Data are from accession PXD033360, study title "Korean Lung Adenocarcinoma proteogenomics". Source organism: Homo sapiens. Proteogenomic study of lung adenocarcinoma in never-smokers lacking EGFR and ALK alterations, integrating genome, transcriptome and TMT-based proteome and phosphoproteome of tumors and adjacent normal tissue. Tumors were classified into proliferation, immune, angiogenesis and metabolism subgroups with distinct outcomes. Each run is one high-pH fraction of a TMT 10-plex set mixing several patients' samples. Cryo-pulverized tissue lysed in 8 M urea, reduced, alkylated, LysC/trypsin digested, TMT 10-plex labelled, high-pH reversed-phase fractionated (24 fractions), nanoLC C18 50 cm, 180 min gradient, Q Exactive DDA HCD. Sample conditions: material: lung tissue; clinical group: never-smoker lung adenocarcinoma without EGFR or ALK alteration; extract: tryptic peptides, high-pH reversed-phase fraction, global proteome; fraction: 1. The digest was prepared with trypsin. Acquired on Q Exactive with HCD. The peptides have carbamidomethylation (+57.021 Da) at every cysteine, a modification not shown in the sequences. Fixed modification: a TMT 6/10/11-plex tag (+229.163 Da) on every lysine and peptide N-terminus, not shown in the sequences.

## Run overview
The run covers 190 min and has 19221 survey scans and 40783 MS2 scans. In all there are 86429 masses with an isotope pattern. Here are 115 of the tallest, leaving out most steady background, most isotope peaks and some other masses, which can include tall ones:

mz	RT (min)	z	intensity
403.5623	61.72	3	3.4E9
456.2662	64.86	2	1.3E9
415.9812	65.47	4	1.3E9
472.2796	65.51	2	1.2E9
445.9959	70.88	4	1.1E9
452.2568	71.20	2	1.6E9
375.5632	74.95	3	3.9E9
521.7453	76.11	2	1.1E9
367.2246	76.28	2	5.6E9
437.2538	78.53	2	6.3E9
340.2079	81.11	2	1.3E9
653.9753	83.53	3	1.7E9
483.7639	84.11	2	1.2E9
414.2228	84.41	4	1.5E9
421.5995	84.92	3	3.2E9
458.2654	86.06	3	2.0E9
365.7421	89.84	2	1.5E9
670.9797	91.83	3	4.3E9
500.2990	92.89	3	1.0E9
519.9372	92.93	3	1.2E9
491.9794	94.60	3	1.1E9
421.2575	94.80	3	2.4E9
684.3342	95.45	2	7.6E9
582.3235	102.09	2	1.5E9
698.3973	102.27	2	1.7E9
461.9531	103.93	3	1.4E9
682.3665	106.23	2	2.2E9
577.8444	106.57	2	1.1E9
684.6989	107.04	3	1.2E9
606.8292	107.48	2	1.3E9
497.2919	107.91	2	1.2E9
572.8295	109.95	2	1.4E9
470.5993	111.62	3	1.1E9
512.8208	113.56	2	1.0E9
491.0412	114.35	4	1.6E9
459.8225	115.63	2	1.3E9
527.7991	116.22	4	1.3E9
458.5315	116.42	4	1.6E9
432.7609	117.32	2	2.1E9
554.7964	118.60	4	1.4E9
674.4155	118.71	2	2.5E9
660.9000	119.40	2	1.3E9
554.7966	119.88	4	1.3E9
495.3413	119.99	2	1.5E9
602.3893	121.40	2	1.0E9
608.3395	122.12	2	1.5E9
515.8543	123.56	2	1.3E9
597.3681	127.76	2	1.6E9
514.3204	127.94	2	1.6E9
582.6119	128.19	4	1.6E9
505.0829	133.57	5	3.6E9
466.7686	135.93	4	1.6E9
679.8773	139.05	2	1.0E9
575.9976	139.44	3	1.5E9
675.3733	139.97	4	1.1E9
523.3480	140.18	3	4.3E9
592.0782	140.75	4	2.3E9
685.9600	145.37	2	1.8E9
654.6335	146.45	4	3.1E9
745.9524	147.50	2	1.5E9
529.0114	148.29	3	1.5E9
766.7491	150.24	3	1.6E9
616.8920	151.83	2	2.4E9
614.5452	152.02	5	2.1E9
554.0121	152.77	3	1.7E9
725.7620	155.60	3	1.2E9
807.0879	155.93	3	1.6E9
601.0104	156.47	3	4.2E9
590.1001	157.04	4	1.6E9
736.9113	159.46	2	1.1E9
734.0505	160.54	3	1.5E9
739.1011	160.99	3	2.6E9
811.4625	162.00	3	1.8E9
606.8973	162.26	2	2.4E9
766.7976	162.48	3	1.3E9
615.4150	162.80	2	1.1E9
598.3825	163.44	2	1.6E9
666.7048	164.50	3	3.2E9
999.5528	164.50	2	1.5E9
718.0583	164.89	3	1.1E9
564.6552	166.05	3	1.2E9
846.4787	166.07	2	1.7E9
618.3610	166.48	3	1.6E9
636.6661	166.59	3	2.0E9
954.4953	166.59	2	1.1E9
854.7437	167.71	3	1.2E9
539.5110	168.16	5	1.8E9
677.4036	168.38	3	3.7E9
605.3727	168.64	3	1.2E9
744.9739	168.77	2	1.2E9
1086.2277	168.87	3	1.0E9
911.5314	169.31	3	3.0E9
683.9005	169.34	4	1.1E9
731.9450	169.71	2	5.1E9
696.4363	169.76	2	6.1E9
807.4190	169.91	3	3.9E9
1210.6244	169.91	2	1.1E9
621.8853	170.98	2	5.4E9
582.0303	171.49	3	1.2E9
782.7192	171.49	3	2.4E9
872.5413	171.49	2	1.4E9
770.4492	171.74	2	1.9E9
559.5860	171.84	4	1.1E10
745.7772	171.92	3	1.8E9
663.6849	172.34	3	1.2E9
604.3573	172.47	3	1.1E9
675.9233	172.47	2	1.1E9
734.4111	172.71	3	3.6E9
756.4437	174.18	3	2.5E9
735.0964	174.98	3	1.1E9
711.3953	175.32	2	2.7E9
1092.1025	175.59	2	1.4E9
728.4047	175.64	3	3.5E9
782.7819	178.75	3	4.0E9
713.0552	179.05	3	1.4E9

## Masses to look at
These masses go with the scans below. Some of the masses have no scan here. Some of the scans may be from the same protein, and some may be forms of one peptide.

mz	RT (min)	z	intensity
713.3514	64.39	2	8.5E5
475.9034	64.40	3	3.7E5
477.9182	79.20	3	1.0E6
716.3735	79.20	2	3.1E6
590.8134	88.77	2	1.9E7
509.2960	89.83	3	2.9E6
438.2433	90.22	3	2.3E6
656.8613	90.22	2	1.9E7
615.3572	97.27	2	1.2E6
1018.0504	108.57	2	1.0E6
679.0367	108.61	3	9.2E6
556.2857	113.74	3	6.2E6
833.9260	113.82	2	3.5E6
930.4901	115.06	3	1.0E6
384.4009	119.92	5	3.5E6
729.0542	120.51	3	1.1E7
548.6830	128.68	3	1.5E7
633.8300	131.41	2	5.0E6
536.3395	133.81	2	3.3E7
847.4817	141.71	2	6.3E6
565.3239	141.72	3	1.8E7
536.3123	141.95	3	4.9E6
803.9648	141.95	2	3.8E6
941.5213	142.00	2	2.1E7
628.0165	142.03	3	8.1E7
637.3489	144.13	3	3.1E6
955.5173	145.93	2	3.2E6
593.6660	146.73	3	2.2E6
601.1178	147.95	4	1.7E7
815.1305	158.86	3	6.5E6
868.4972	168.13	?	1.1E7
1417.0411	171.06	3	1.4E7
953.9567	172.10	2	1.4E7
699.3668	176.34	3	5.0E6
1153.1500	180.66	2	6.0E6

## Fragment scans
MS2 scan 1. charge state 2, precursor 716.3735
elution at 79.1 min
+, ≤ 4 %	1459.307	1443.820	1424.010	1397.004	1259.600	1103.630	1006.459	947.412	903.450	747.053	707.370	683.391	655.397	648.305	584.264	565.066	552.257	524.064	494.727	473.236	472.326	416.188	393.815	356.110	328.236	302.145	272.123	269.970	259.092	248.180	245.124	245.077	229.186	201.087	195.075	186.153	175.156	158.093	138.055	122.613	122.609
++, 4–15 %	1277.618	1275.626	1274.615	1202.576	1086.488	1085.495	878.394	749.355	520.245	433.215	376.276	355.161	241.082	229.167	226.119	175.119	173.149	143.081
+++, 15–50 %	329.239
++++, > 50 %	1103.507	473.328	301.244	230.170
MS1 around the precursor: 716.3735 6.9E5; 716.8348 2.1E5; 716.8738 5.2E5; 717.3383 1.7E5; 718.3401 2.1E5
Peak labels: y_1-NH3 at 158.09 | y_1 at 175.12 | internal PQ at 226.12 | intact tag at 230.17 | y_2-NH3 at 245.12 | a_1 at 301.24 | y_3-NH3 at 302.15 | b_1 at 329.24 | internal PQE at 355.16 | y_5-NH3 at 416.19 | y_5 at 433.22 | y_10-H2O^2 at 494.73 | y_6 at 520.25 | y_11^2 at 552.26 | internal PQETQ at 584.26 | y_7 at 648.31 | a_4 at 655.40 | b_4 at 683.39 | parent-H2O^2 at 707.37 | y_8 at 749.36 | y_9 at 878.39 | y_10 at 1006.46 | y_11-H2O at 1085.50 | y_11-NH3 at 1086.49 | y_11 at 1103.51
Top hit: VPQETQSGGGSR
Certainty: secure, 99%
Close rivals: nothing close

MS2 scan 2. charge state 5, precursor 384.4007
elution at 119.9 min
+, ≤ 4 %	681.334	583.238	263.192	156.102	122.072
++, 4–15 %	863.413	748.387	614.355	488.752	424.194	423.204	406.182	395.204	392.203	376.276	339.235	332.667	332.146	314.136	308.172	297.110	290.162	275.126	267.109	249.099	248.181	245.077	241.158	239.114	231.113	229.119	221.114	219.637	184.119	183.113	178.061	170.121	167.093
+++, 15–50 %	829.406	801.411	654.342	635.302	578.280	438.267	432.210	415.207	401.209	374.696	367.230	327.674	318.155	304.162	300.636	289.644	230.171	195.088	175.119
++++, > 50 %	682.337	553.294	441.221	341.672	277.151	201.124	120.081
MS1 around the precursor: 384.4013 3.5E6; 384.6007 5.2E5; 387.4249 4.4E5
Peak labels: imm(F) at 120.08 | internal GH-CO at 167.09 | y_1 at 175.12 | b_1^2 at 184.12 | internal GH at 195.09 | internal LD-CO at 201.12 | b_2^2 at 219.64 | y_3^2 at 221.11 | internal LD at 229.12 | intact tag at 230.17 | internal HE-CO at 239.11 | internal DE at 245.08 | internal HE-H2O at 249.10 | internal HE at 267.11 | internal HH at 275.13 | b_3^2 at 277.15 | y_4^2 at 289.64 | y_2 at 304.16 | internal LGH at 308.17 | y_5^2 at 318.16 | internal GHH at 332.15 | b_4-H2O^2 at 332.67 | a_1 at 339.24 | b_4^2 at 341.67 | b_1 at 367.23 | y_6^2 at 374.70 | b_5^2 at 415.21 | y_3-NH3 at 424.19 | y_7^2 at 432.21 | b_2 at 438.27 | y_3 at 441.22 | y_8^2 at 488.75 | b_3 at 553.29 | y_4 at 578.28 | y_5 at 635.30 | a_4 at 654.34 | b_4 at 682.34 | y_6 at 748.39 | a_5 at 801.41 | b_5 at 829.41 | y_7 at 863.41
Top hit: HADEFLLDLGHHER
Certainty: secure, 99%
Close rivals: nothing close

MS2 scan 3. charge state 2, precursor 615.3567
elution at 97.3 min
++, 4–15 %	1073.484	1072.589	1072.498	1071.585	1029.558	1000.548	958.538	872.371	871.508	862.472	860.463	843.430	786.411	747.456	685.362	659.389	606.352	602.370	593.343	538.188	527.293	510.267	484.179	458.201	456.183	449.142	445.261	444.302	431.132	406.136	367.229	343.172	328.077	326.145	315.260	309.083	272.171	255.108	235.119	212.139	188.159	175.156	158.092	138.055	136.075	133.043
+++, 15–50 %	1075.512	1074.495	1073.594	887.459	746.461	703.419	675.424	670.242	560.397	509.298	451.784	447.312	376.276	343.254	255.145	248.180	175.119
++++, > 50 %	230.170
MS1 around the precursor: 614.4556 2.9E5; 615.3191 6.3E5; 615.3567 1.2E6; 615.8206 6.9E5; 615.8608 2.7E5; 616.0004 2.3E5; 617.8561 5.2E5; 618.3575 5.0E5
Peak labels: y_1-NH3 at 158.09 | y_1 at 175.12 | intact tag at 230.17 | y_2-NH3 at 255.15 | y_2 at 272.17 | a_1 at 315.26 | b_1 at 343.25 | b_2 at 444.30 | y_5-NH3 at 510.27 | y_5 at 527.29 | b_4 at 602.37 | parent-H2O^2 at 606.35 | a_5 at 675.42 | y_7 at 685.36 | b_5 at 703.42 | y_8 at 786.41 | b_7 at 871.51 | y_9 at 887.46 | b_8 at 958.54
Top hit: LTTGTPASPR
Certainty: secure, 99%
Close rivals: nothing close

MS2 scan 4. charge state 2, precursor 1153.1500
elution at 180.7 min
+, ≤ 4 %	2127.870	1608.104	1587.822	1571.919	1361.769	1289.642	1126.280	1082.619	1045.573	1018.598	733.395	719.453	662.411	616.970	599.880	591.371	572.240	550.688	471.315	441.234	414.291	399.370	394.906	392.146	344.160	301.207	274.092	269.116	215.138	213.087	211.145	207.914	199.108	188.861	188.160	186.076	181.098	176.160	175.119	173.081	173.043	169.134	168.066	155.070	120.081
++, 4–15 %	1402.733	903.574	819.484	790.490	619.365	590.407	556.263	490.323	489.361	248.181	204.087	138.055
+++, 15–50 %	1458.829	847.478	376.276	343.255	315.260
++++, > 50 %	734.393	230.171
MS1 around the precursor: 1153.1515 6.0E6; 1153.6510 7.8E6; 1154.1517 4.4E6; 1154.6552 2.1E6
Peak labels: imm(F) at 120.08 | internal PT-H2O at 181.10 | internal PT at 199.11 | internal IP at 211.15 | internal TL at 215.14 | intact tag at 230.17 | a_1 at 315.26 | b_1 at 343.26 | y_1 at 376.28 | internal FED at 392.15 | internal PTLE at 441.23 | y_2 at 489.36 | b_2 at 490.32 | internal PTLED at 556.26 | y_3 at 590.41 | a_3 at 591.37 | b_3 at 619.37 | y_4 at 719.45 | b_4 at 734.39 | y_5 at 790.49 | a_5 at 819.48 | b_5 at 847.48 | y_6 at 903.57 | y_7 at 1018.60 | b_7 at 1045.57 | y_10 at 1361.77 | b_10 at 1402.73 | y_11 at 1458.83 | y_12 at 1571.92
Top hit: IFEDIPTLEDLAETLK
Certainty: secure, 99%
Close rivals: nothing close

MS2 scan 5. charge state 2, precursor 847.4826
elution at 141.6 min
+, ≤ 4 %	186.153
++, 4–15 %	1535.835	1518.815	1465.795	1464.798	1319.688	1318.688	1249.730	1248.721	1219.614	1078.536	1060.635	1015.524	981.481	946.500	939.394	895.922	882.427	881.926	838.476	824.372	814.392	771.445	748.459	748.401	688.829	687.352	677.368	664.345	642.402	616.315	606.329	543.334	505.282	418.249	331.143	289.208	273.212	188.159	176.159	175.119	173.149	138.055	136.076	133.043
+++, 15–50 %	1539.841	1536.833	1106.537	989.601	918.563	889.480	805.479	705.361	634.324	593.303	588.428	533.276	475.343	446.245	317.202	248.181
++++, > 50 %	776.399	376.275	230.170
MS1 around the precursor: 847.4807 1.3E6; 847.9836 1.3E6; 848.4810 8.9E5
Peak labels: imm(C(cam)) at 133.04 | intact tag at 230.17 | a_1 at 289.21 | b_1 at 317.20 | internal LGC at 331.14 | y_1 at 376.28 | a_2 at 418.25 | b_2 at 446.25 | y_2 at 475.34 | a_3 at 505.28 | b_3 at 533.28 | y_3 at 588.43 | a_4 at 606.33 | b_4-H2O at 616.32 | b_4 at 634.32 | a_5 at 677.37 | b_5-H2O at 687.35 | b_5 at 705.36 | a_6 at 748.40 | y_4 at 748.46 | b_6 at 776.40 | y_5 at 805.48 | parent-H2O^2 at 838.48 | b_7 at 889.48 | y_6 at 918.56 | b_8 at 946.50 | y_7 at 989.60 | y_8 at 1060.64 | a_9 at 1078.54 | b_9 at 1106.54 | b_10 at 1219.61 | y_10 at 1248.72 | y_10+i at 1249.73 | b_11 at 1318.69 | b_11+i at 1319.69
Top hit: SESTAALGCLVK
Certainty: secure, 99%
Close rivals: nothing close

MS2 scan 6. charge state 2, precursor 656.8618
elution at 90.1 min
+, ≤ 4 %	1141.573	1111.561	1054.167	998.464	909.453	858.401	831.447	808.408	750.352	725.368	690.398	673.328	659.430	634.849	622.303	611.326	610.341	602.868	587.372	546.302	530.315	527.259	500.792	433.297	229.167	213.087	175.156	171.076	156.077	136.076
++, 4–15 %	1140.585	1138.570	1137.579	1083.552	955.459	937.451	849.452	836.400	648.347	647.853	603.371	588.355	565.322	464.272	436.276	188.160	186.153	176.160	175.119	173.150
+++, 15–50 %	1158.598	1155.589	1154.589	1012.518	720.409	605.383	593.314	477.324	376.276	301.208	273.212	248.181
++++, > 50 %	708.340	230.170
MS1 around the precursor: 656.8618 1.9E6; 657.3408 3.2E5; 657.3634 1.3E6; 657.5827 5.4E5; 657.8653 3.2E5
Peak labels: imm(Y) at 136.08 | intact tag at 230.17 | a_1 at 273.21 | b_1 at 301.21 | y_1 at 376.28 | a_2 at 436.28 | b_2 at 464.27 | y_2 at 477.32 | a_3 at 565.32 | y_3-H2O at 587.37 | y_3-NH3 at 588.36 | b_3 at 593.31 | y_3 at 605.38 | parent-H2O^2 at 647.85 | parent-NH3^2 at 648.35 | b_4 at 708.34 | y_4 at 720.41 | a_5 at 808.41 | y_5-H2O at 831.45 | b_5 at 836.40 | y_5 at 849.45 | a_6 at 909.45 | b_6 at 937.45 | y_6 at 1012.52
Top hit: AYEDQTK
Certainty: secure, 99%
Close rivals: nothing close

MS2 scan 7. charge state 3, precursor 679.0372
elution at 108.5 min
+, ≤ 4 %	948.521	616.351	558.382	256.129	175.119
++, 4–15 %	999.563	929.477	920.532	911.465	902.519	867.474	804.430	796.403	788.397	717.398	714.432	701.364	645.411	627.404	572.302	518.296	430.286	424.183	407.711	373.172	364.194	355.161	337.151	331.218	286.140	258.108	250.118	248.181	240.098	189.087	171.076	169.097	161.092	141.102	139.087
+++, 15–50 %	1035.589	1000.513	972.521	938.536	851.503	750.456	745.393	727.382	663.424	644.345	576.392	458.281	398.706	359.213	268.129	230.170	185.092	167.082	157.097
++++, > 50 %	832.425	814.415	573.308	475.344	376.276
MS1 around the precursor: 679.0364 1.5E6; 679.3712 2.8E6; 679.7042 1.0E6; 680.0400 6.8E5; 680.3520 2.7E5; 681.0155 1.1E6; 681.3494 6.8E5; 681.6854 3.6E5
Peak labels: internal PA-CO at 141.10 | internal SP-CO at 157.10 | internal TS-CO at 161.09 | internal SP-H2O at 167.08 | internal PA at 169.10 | internal TS-H2O at 171.08 | internal SP at 185.09 | internal TS at 189.09 | intact tag at 230.17 | internal SPA at 256.13 | internal VDA at 286.14 | a_1 at 331.22 | b_1 at 359.21 | internal PSTS at 373.17 | y_1 at 376.28 | a_2 at 430.29 | b_2 at 458.28 | y_2 at 475.34 | y_8^2 at 518.30 | y_3-H2O at 558.38 | b_3 at 573.31 | y_3 at 576.39 | a_4 at 616.35 | b_4 at 644.35 | y_4-H2O at 645.41 | y_4 at 663.42 | a_5 at 717.40 | b_5-H2O at 727.38 | b_5 at 745.39 | y_5 at 750.46 | a_6 at 804.43 | b_6-H2O at 814.42 | b_6 at 832.43 | y_6 at 851.50 | b_7-H2O at 911.47 | y_7-H2O at 920.53 | b_7 at 929.48 | y_7 at 938.54 | a_8 at 972.52 | b_8 at 1000.51 | y_8 at 1035.59
Top hit: EVDATSPAPSTSSTVK
Certainty: secure, 99%
Close rivals: nothing close

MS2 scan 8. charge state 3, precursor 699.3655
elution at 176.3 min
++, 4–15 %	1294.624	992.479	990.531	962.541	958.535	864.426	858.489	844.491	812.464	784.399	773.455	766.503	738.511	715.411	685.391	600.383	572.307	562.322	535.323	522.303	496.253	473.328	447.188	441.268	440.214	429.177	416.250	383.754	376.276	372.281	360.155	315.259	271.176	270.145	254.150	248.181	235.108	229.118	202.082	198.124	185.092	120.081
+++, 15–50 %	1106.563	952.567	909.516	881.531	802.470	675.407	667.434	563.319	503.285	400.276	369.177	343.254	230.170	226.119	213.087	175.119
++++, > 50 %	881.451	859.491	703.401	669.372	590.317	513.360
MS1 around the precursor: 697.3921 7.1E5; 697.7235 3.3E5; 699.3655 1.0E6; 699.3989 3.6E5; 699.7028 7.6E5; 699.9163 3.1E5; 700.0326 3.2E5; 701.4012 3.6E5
Peak labels: imm(F) at 120.08 | y_1 at 175.12 | internal PD-CO at 185.09 | internal PQ-CO at 198.12 | internal PD at 213.09 | internal PQ at 226.12 | intact tag at 230.17 | internal FS at 235.11 | y_2-NH3 at 271.18 | a_1 at 315.26 | b_1 at 343.25 | internal PDF at 360.16 | internal PDFS at 447.19 | y_8-H2O^2 at 496.25 | b_2 at 503.29 | y_4 at 522.30 | a_3 at 562.32 | b_3-H2O at 572.31 | b_3 at 590.32 | y_5 at 669.37 | a_4 at 675.41 | b_4-H2O at 685.39 | b_4 at 703.40 | y_6 at 784.40 | b_5 at 802.47 | b_6 at 859.49 | y_7-NH3 at 864.43 | y_7 at 881.45 | a_7 at 962.54 | b_7 at 990.53 | y_8-NH3 at 992.48 | y_9 at 1106.56 | y_11 at 1294.62
Top hit: ICSLVGMPQPDFSFLR
Certainty: secure, 99%
Close rivals: nothing close

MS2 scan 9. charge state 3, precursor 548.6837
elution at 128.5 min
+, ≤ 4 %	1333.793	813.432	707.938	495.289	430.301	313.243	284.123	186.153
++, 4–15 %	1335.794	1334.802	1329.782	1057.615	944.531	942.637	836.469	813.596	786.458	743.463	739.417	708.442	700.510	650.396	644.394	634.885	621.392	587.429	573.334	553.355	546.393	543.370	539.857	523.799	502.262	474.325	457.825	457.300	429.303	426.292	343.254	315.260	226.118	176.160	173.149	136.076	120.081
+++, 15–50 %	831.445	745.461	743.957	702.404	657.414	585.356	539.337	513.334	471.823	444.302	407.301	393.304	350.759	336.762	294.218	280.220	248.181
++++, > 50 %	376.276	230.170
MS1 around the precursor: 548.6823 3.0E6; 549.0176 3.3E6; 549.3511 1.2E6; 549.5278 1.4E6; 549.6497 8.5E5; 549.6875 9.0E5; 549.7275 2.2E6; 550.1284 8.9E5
Peak labels: imm(Y) at 136.08 | intact tag at 230.17 | b_1^2 at 294.22 | b_2^2 at 350.76 | y_1 at 376.28 | b_3^2 at 407.30 | b_4^2 at 471.82 | y_2 at 539.34 | b_5^2 at 553.36 | b_1 at 587.43 | b_6^2 at 634.89 | b_2 at 700.51 | y_3 at 702.40 | y_4-H2O at 813.43 | b_3 at 813.60 | y_4 at 831.45 | b_4 at 942.64 | y_5 at 944.53 | y_6 at 1057.62
Top hit: KLIEYYK
Certainty: secure, 99%
Close rivals: nothing close

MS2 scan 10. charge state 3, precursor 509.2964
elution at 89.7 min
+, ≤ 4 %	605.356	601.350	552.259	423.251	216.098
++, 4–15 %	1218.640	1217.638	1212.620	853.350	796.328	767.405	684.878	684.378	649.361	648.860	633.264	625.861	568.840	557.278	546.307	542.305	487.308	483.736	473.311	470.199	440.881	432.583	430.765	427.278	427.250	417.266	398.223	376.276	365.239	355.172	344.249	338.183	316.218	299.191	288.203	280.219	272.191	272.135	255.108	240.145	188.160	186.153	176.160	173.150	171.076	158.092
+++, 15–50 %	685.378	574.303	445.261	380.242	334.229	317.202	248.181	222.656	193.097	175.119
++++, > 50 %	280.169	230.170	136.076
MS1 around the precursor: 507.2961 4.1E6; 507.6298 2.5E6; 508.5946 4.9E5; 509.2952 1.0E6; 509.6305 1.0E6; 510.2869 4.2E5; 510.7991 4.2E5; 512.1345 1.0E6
Peak labels: imm(Y) at 136.08 | y_1-NH3 at 158.09 | y_1 at 175.12 | intact tag at 230.17 | b_3^2 at 380.24 | b_4^2 at 430.77 | b_5^2 at 487.31 | b_6^2 at 568.84 | b_7^2 at 625.86 | y_6 at 767.41
Top hit: KGDTIYNTR
Certainty: favoured, 70%
Close rivals: nothing close

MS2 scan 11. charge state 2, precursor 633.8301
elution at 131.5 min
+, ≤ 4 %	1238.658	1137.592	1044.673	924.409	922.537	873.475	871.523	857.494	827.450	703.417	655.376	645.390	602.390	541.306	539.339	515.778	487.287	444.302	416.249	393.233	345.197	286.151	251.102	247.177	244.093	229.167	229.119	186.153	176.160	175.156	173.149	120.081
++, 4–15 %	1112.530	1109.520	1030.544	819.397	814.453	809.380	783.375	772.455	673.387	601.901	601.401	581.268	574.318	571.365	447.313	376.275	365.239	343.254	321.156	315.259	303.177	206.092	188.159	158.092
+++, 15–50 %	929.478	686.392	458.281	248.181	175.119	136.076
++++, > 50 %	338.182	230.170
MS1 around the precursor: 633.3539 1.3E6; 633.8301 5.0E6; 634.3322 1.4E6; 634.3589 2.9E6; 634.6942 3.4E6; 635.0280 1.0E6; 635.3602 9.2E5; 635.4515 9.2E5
Peak labels: imm(Y) at 136.08 | y_1-NH3 at 158.09 | y_1 at 175.12 | internal DL at 229.12 | intact tag at 230.17 | internal DQ at 244.09 | a_1 at 315.26 | y_2-NH3 at 321.16 | y_2 at 338.18 | b_1 at 343.25 | b_2 at 458.28 | b_3 at 571.37 | y_4 at 581.27 | b_4 at 686.39 | y_6 at 809.38 | b_5 at 814.45 | y_7 at 924.41 | b_6 at 929.48
Top hit: LDLDQDYR
Certainty: secure, 99%
Close rivals: nothing close

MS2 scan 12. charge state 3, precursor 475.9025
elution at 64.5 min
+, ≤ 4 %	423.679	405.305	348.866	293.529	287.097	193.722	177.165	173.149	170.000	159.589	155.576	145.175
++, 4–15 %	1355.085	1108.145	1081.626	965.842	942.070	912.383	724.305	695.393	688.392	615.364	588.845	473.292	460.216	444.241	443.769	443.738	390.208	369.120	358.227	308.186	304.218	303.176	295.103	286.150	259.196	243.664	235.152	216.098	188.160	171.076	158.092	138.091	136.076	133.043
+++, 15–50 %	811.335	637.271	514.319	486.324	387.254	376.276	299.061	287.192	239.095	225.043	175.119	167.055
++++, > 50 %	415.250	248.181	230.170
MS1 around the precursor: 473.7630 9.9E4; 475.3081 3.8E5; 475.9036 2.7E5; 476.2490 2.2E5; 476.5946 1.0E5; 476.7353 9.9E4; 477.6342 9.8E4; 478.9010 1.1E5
Peak labels: imm(C(cam)) at 133.04 | y_1-NH3 at 158.09 | y_1 at 175.12 | internal SQ at 216.10 | intact tag at 230.17 | a_1 at 259.20 | y_2-NH3 at 286.15 | b_1 at 287.19 | y_2 at 303.18 | a_2 at 387.25 | y_3 at 390.21 | b_2 at 415.25 | y_4-NH3 at 460.22 | a_3 at 486.32 | b_3 at 514.32 | b_4 at 615.36 | y_5 at 637.27 | y_6 at 724.31 | y_7 at 811.34 | y_8 at 912.38
Top hit: GQVTSSCSSQR
Certainty: secure, 99%
Close rivals: nothing close

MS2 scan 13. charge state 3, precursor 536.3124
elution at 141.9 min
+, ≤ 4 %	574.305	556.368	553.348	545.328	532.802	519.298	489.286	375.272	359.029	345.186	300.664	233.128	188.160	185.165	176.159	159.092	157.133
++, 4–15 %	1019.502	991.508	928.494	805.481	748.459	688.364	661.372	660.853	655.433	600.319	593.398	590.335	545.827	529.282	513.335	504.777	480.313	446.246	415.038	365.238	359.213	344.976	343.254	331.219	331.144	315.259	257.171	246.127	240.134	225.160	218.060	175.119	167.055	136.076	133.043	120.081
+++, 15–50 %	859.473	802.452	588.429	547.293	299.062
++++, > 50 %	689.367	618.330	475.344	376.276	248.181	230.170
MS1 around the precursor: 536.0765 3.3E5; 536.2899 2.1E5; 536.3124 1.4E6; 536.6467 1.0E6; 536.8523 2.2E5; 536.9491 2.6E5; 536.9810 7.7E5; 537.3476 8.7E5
Compared with scan 5, the neutral mass is about 87.04 Da lighter. Shared peaks include that scan's y_1, y_2, y_3, y_4 and y_5. Moved by the same mass: that scan's b_2 to 359.21 (b_1 here), b_3 to 446.25 (b_2 here), b_4 to 547.29 (b_3 here), b_5 to 618.33 (b_4 here), b_6 to 689.37 (b_5 here).
Peak labels: imm(C(cam)) at 133.04 | internal GC at 218.06 | intact tag at 230.17 | internal LGC at 331.14 | a_1 at 331.22 | b_1 at 359.21 | y_1 at 376.28 | b_2 at 446.25 | y_2 at 475.34 | a_3 at 519.30 | b_3-H2O at 529.28 | b_3 at 547.29 | y_3 at 588.43 | a_4 at 590.34 | b_4-H2O at 600.32 | b_4 at 618.33 | a_5 at 661.37 | b_5 at 689.37 | y_4 at 748.46 | b_6 at 802.45 | y_5 at 805.48 | b_7 at 859.47 | a_8 at 991.51 | b_8 at 1019.50
Top hit: ESTAALGCLVK
Certainty: secure, 99%
Close rivals: nothing close

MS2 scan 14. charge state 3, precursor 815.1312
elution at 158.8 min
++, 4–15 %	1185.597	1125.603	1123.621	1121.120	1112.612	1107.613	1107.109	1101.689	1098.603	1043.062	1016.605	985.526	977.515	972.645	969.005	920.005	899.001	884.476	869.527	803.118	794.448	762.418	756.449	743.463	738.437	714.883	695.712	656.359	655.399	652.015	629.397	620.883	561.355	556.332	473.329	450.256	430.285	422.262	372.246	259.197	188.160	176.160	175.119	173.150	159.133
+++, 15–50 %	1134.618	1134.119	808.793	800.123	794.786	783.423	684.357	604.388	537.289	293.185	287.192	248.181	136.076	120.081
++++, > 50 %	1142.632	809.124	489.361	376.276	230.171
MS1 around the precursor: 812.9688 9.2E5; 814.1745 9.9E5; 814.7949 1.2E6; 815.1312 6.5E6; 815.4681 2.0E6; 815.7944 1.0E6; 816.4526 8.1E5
Peak labels: imm(F) at 120.08 | imm(Y) at 136.08 | intact tag at 230.17 | a_1 at 259.20 | b_1 at 287.19 | y_1 at 376.28 | a_2 at 422.26 | y_5^2 at 430.29 | b_2 at 450.26 | y_2 at 489.36 | b_3 at 537.29 | y_3 at 604.39 | y_8-NH3^2 at 620.88 | y_8^2 at 629.40 | a_4 at 656.36 | b_4 at 684.36 | y_4-NH3 at 743.46 | b_5 at 783.42 | parent-H2O^3 at 808.79 | parent-NH3^3 at 809.12 | b_6 at 884.48 | b_14^2 at 920.01 | b_15-NH3^2 at 969.01 | y_6 at 972.65 | b_15^2 at 977.52 | b_7 at 985.53 | y_7 at 1101.69 | b_9 at 1185.60
Top hit: GYSFVTTAEREIVRDIK at M+1
Certainty: secure, 99%
Close rivals: nothing close

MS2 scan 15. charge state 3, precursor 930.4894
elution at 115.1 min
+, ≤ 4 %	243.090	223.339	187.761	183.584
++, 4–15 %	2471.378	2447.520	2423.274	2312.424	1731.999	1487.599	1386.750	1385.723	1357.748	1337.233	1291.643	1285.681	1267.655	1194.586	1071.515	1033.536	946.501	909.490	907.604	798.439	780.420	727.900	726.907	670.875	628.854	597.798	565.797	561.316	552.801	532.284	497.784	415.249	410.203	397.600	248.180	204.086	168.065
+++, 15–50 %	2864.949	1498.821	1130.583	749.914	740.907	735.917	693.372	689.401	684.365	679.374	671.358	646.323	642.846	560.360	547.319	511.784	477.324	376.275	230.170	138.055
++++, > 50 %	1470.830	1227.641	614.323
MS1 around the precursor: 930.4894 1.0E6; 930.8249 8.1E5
Peak labels: intact tag at 230.17 | y_1 at 376.28 | internal PPSQ at 410.20 | b_2 at 415.25 | y_2 at 477.32 | b_7^2 at 511.78 | b_8-NH3^2 at 552.80 | y_3-CH4SO at 560.36 | b_8^2 at 561.32 | y_8-CH4SO^2 at 565.80 | y_8^2 at 597.80 | y_9-CH4SO^2 at 614.32 | b_9^2 at 642.85 | y_9^2 at 646.32 | b_10-H2O^2 at 684.37 | y_4-CH4SO at 689.40 | b_10^2 at 693.37 | b_11-H2O^2 at 740.91 | b_11^2 at 749.91 | b_5-NH3 at 780.42 | b_12^2 at 798.44 | y_6-CH4SO at 946.50 | y_7-CH4SO at 1033.54 | y_17-H2O^2 at 1130.58 | y_8 at 1194.59 | y_9-CH4SO at 1227.64 | b_9-NH3 at 1267.66 | y_9 at 1291.64 | a_11 at 1470.83 | b_11 at 1498.82
Top hit: GQPREPQVYTLPPSQEEM(+15.99)TK
Certainty: probable, 90%
Close rivals: nothing close

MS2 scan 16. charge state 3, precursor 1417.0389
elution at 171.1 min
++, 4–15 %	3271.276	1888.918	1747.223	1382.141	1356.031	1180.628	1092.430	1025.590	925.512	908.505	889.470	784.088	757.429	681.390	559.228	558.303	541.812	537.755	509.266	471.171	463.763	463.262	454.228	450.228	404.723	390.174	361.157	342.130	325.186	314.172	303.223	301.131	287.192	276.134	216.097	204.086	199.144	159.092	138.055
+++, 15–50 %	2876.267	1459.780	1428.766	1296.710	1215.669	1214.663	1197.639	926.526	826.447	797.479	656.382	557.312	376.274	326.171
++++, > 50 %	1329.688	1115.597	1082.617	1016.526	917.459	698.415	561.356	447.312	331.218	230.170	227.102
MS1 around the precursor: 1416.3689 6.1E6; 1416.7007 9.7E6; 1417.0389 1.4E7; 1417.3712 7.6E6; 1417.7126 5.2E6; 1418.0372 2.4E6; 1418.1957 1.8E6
Peak labels: imm(W) at 159.09 | internal VV at 199.14 | internal SQ at 216.10 | internal PE at 227.10 | intact tag at 230.17 | internal QF at 276.13 | internal NW at 301.13 | a_1 at 303.22 | internal VVD at 314.17 | internal PEV at 326.17 | b_1 at 331.22 | internal EDP at 342.13 | y_1 at 376.27 | internal QFN at 390.17 | y_2 at 447.31 | internal PEVQ at 454.23 | y_6^2 at 463.76 | internal EDPE at 471.17 | y_8^2 at 541.81 | b_3 at 557.31 | y_3 at 561.36 | b_4 at 656.38 | y_4-NH3 at 681.39 | y_4 at 698.42 | b_5 at 757.43 | y_5 at 797.48 | a_6 at 889.47 | y_6-H2O at 908.51 | b_6 at 917.46 | y_6 at 926.53 | b_7 at 1016.53 | y_7 at 1025.59 | y_8 at 1082.62 | b_8 at 1115.60 | y_9-NH3 at 1180.63 | y_9 at 1197.64 | b_9 at 1214.66 | b_9+i at 1215.67 | y_10 at 1296.71 | b_10 at 1329.69 | b_11 at 1428.77 | y_11 at 1459.78
Top hit: TPEVTCVVVDVSQEDPEVQFNWYVDGVEVHNAK at M+2
Certainty: favoured, 80%
Close rivals: TPEVTCVVVDVSQ(+0.98)EDPEVQFNWYVDGVEVHNAK at M+1 (outside chance, 10%)
Either deamidation, or the instrument picked a heavier isotope.

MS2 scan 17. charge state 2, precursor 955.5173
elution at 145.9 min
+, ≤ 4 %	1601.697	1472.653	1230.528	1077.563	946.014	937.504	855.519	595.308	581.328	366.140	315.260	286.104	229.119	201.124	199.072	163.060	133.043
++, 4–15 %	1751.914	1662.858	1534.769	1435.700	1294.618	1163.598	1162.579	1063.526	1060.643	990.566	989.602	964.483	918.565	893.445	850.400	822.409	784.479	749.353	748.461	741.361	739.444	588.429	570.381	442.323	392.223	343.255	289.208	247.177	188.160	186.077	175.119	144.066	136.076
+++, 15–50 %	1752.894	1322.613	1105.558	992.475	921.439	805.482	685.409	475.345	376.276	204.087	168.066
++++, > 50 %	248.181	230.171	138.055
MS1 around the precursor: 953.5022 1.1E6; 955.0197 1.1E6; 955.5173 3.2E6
Peak labels: imm(C(cam)) at 133.04 | intact tag at 230.17 | a_1 at 289.21 | y_1 at 376.28 | y_2 at 475.35 | y_3 at 588.43 | y_4 at 748.46 | b_5 at 749.35 | y_5 at 805.48 | a_6 at 822.41 | b_6 at 850.40 | a_7 at 893.45 | y_6 at 918.57 | b_7 at 921.44 | a_8 at 964.48 | y_7 at 989.60 | b_8 at 992.48 | y_8 at 1060.64 | a_9 at 1077.56 | b_9 at 1105.56 | b_10 at 1162.58 | a_11 at 1294.62 | b_11 at 1322.61 | b_12 at 1435.70 | b_13 at 1534.77
Top hit: ST(+27.99)SESTAALGCLVK
Certainty: outside chance, 25%
Close rivals: S(+27.99)TSESTAALGCLVK (outside chance, 20%); STS(+27.99)ESTAALGCLVK (outside chance, 20%); STSES(+27.99)TAALGCLVK (outside chance, 20%)
Too few site-determining ions to place the modification firmly.

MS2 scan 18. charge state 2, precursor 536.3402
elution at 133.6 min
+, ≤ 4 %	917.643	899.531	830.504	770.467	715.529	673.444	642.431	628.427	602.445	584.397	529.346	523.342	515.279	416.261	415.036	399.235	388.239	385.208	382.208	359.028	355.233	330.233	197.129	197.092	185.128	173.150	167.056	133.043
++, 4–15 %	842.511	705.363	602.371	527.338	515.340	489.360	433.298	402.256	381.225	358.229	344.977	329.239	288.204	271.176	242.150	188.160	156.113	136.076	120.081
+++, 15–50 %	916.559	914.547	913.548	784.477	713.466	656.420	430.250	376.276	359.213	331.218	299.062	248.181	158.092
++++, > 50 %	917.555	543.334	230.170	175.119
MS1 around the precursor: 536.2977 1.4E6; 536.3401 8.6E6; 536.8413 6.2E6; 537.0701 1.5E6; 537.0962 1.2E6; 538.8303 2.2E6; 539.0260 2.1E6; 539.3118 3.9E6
Peak labels: y_1-NH3 at 158.09 | y_1 at 175.12 | internal AL at 185.13 | intact tag at 230.17 | internal IQ at 242.15 | y_2-NH3 at 271.18 | y_2 at 288.20 | a_1 at 331.22 | internal LIQ at 355.23 | b_1 at 359.21 | y_3-NH3 at 399.24 | a_2 at 402.26 | y_3 at 416.26 | b_2 at 430.25 | a_3 at 515.34 | parent-H2O^2 at 527.34 | y_4 at 529.35 | b_3 at 543.33 | a_4 at 628.43 | y_5 at 642.43 | b_4 at 656.42 | y_6 at 713.47 | b_5 at 784.48
Top hit: EALIQLR
Certainty: secure, 99%
Close rivals: nothing close

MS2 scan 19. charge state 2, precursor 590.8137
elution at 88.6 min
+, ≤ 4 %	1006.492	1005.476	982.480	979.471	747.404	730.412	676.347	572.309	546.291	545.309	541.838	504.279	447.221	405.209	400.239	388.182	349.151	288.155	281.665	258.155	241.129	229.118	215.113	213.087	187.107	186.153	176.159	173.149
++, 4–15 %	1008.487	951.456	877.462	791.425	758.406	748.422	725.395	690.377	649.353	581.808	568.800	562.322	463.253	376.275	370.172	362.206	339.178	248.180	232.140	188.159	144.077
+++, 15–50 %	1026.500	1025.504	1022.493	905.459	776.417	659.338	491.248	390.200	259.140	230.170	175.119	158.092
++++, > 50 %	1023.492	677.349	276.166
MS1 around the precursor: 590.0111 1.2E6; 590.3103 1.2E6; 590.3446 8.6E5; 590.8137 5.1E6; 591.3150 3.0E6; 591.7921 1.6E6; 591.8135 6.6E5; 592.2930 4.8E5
Peak labels: y_1-NH3 at 158.09 | y_1 at 175.12 | internal VS at 187.11 | internal VE at 229.12 | intact tag at 230.17 | y_2-H2O at 258.16 | y_2-NH3 at 259.14 | y_2 at 276.17 | internal TVS at 288.16 | a_1 at 362.21 | y_3-NH3 at 388.18 | b_1 at 390.20 | y_3 at 405.21 | a_2 at 463.25 | b_2 at 491.25 | y_4 at 504.28 | a_3 at 562.32 | b_3-H2O at 572.31 | parent-H2O^2 at 581.81 | a_4 at 649.35 | b_4-H2O at 659.34 | b_4 at 677.35 | y_6 at 690.38 | a_5 at 748.42 | b_5-H2O at 758.41 | b_5 at 776.42 | y_7 at 791.43 | a_6 at 877.46 | b_6 at 905.46
Top hit: CTVSVETR
Certainty: secure, 99%
Close rivals: nothing close

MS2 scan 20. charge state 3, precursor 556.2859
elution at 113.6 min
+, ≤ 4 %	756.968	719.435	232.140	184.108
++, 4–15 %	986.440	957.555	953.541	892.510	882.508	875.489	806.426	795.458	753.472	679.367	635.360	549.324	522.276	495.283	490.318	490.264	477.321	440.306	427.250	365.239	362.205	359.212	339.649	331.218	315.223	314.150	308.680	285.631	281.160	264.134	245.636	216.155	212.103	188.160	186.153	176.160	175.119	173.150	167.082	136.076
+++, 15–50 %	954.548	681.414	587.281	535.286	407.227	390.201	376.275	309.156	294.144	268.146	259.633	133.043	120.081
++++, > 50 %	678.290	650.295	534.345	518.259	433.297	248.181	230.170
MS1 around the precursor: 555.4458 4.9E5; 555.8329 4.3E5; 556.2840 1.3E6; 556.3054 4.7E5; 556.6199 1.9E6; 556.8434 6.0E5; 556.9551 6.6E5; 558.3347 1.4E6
Peak labels: imm(F) at 120.08 | imm(C(cam)) at 133.04 | internal PN-CO at 184.11 | internal PN at 212.10 | intact tag at 230.17 | internal PPN at 309.16 | a_1 at 362.21 | y_1 at 376.28 | b_1 at 390.20 | y_2 at 433.30 | a_2 at 490.26 | y_7^2 at 495.28 | b_2 at 518.26 | y_3 at 534.35 | a_3 at 650.30 | b_3 at 678.29 | y_4 at 681.41 | y_5 at 795.46 | y_6-NH3 at 875.49 | y_6 at 892.51 | b_6 at 986.44
Top hit: CQCPPNFTGK
Certainty: secure, 99%
Close rivals: nothing close

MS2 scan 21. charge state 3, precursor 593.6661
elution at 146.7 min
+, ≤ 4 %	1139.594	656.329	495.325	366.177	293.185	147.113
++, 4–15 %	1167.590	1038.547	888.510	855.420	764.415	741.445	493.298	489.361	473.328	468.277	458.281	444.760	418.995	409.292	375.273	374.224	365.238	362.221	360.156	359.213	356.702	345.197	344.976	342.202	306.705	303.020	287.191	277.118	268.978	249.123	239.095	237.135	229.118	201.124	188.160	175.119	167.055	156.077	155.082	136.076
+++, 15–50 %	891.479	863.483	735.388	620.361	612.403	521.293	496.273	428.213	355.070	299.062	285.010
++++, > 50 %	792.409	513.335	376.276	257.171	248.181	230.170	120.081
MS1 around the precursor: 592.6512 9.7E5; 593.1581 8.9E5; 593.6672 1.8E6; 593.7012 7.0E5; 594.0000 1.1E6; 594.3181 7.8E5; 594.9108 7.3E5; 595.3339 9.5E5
Peak labels: imm(F) at 120.08 | internal EV-CO at 201.12 | internal EV at 229.12 | intact tag at 230.17 | internal VH at 237.14 | internal FE-CO at 249.12 | y_2^2 at 257.17 | internal FE at 277.12 | b_1 at 287.19 | y_3^2 at 306.71 | y_4-H2O^2 at 362.22 | internal EVH at 366.18 | b_2 at 374.22 | y_1 at 376.28 | y_5^2 at 444.76 | a_3 at 493.30 | y_2-H2O at 495.33 | y_2 at 513.34 | b_3 at 521.29 | y_3 at 612.40 | b_4 at 620.36 | b_5 at 735.39 | y_4 at 741.45 | a_6 at 764.42 | b_6 at 792.41 | a_7 at 863.48 | y_5 at 888.51 | b_7 at 891.48 | b_8 at 1038.55 | a_9 at 1139.59 | b_9 at 1167.59
Top hit: GSFVN(+0.98)GVFEVHK
Certainty: secure, 99%
Close rivals: nothing close

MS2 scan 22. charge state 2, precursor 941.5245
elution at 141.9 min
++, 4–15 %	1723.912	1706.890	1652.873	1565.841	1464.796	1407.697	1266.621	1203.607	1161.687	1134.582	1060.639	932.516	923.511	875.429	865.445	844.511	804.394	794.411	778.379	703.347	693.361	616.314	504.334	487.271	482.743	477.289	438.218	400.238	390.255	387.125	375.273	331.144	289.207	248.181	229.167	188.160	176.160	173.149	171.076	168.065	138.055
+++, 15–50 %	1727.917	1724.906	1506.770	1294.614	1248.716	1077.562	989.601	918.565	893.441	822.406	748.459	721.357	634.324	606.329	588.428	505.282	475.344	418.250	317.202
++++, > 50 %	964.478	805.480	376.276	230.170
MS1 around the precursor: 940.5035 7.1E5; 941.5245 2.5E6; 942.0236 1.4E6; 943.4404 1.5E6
Relative to scan 5, the neutral mass is about 188.08 Da heavier. Shared peaks include that scan's y_2, y_3, y_4, y_5, y_6, y_7, y_8 and y_10. Shifted by that mass: that scan's b_2 to 634.32 (b_4 here), b_3 to 721.36 (b_5 here), b_4 to 822.41 (b_6 here), b_5 to 893.44 (b_7 here), b_6 to 964.48 (b_8 here).
Peak labels: intact tag at 230.17 | a_1 at 289.21 | b_1 at 317.20 | internal LGC at 331.14 | y_1 at 376.28 | a_2 at 390.26 | b_2-H2O at 400.24 | b_2 at 418.25 | y_2 at 475.34 | a_3 at 477.29 | b_3-H2O at 487.27 | b_3 at 505.28 | y_3 at 588.43 | a_4 at 606.33 | b_4-H2O at 616.31 | b_4 at 634.32 | a_5 at 693.36 | b_5-H2O at 703.35 | b_5 at 721.36 | y_4 at 748.46 | a_6 at 794.41 | b_6-H2O at 804.39 | y_5 at 805.48 | b_6 at 822.41 | a_7 at 865.45 | b_7-H2O at 875.43 | b_7 at 893.44 | y_6 at 918.57 | parent-H2O^2 at 932.52 | b_8 at 964.48 | y_7 at 989.60 | y_8 at 1060.64 | b_9 at 1077.56 | b_10 at 1134.58 | y_9 at 1161.69 | y_10 at 1248.72 | a_11 at 1266.62 | b_11 at 1294.61 | b_12 at 1407.70 | y_12 at 1464.80 | b_13 at 1506.77 | y_13 at 1565.84
Top hit: STSESTAALGCLVK
Certainty: secure, 99%
Close rivals: nothing close

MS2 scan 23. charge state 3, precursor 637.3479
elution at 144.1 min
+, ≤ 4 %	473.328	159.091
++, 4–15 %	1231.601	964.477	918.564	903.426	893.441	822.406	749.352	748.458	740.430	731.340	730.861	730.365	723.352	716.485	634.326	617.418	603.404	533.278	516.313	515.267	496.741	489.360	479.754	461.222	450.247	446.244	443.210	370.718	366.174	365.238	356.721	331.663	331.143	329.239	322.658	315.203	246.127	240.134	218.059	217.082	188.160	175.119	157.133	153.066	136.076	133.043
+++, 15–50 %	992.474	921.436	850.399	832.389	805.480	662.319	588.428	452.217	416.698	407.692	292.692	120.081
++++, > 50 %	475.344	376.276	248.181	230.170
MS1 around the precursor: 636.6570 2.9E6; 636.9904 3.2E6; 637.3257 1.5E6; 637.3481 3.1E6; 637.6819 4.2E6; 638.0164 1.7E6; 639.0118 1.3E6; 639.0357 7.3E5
Peak labels: imm(C(cam)) at 133.04 | internal T(+27.99)S at 217.08 | internal GC at 218.06 | intact tag at 230.17 | internal LGC at 331.14 | y_1 at 376.28 | b_2 at 446.24 | y_2 at 475.34 | b_3-H2O at 515.27 | b_3 at 533.28 | y_3 at 588.43 | a_4 at 634.33 | b_4 at 662.32 | b_5-H2O at 731.34 | y_4 at 748.46 | b_5 at 749.35 | y_5 at 805.48 | a_6 at 822.41 | b_6-H2O at 832.39 | b_6 at 850.40 | a_7 at 893.44 | b_7-H2O at 903.43 | y_6 at 918.56 | b_7 at 921.44 | a_8 at 964.48 | b_8 at 992.47
Top hit: ST(+27.99)SESTAALGCLVK
Certainty: uncertain, 45%
Close rivals: S(+27.99)TSESTAALGCLVK (uncertain, 40%)
Too few site-determining ions to place the modification firmly.

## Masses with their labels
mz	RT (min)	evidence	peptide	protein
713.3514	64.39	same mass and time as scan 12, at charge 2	GQVTSSCSSQR	PGM2L1
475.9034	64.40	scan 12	GQVTSSCSSQR	PGM2L1
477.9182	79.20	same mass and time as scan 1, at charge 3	VPQETQSGGGSR	LTBP1
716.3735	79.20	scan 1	VPQETQSGGGSR	LTBP1
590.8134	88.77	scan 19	CTVSVETR	MYO1D
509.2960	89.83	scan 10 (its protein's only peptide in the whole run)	KGDTIYNTR (uncertain)	GFM1, if the peptide is right (rests on one peptide)
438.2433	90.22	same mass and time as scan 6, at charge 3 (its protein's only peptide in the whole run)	AYEDQTK	AK3 (rests on one peptide)
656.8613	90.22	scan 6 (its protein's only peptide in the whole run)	AYEDQTK	AK3 (rests on one peptide)
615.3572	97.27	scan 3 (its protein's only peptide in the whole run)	LTTGTPASPR	GAS2L1 (rests on one peptide)
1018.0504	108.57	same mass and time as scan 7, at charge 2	EVDATSPAPSTSSTVK	IFI16
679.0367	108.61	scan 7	EVDATSPAPSTSSTVK	IFI16
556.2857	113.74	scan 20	CQCPPNFTGK	LTBP1
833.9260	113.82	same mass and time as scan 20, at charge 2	CQCPPNFTGK	LTBP1
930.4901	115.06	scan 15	GQPREPQVYTLPPSQEEM(+15.99)TK	IGHG4
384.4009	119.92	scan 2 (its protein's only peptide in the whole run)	HADEFLLDLGHHER	FUT8 (rests on one peptide)
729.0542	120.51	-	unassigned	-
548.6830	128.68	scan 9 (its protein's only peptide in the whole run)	KLIEYYK	GNPDA1 (rests on one peptide)
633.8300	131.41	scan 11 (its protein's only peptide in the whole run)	LDLDQDYR	APOBEC3G (rests on one peptide)
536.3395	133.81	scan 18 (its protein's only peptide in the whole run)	EALIQLR	NCF2 (or a close relative) (rests on one peptide)
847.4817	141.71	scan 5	SESTAALGCLVK	IGHG4 (or a close relative)
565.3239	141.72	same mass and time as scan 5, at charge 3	SESTAALGCLVK	IGHG4 (or a close relative)
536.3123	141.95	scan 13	ESTAALGCLVK	IGHG4 (or a close relative)
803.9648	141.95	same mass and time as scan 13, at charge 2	ESTAALGCLVK	IGHG4 (or a close relative)
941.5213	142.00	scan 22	STSESTAALGCLVK	IGHG4 (or a close relative)
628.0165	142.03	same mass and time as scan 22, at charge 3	STSESTAALGCLVK	IGHG4 (or a close relative)
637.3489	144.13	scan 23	ST(+27.99)SESTAALGCLVK (site uncertain)	IGHG4 (or a close relative)
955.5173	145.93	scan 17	ST(+27.99)SESTAALGCLVK (site uncertain)	IGHG4 (or a close relative)
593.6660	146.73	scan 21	GSFVN(+0.98)GVFEVHK	IFI16
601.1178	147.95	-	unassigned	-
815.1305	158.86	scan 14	GYSFVTTAEREIVRDIK at M+1	ACTA1 (or a close relative)
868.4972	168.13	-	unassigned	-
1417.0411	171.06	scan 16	TPEVTCVVVDVSQEDPEVQFNWYVDGVEVHNAK at M+2 (uncertain)	IGHG4
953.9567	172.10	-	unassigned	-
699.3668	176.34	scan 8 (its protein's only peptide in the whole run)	ICSLVGMPQPDFSFLR	XRN1 (rests on one peptide)
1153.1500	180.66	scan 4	IFEDIPTLEDLAETLK	IFI16

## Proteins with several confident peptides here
- Scans 1 and 20: 2 peptides of Latent-transforming growth factor beta-binding protein 1 (LTBP1, Q14766). These scans cover residues 143-154 and 419-428 of its 1721 residues.
- Scans 4, 7 and 21: 3 peptides of Gamma-interferon-inducible protein 16 (IFI16, Q16666). These scans cover residues 68-83, 101-116 and 684-695 of its 785 residues.
- Scans 5, 13, 15, 16, 17, 22 and 23: 5 peptides of Immunoglobulin heavy constant gamma 4 (IGHG4, P01861). These scans cover residues 17-30, 136-168 and 221-240 of its 396 residues. 3 of the peptides could also come from a close relative.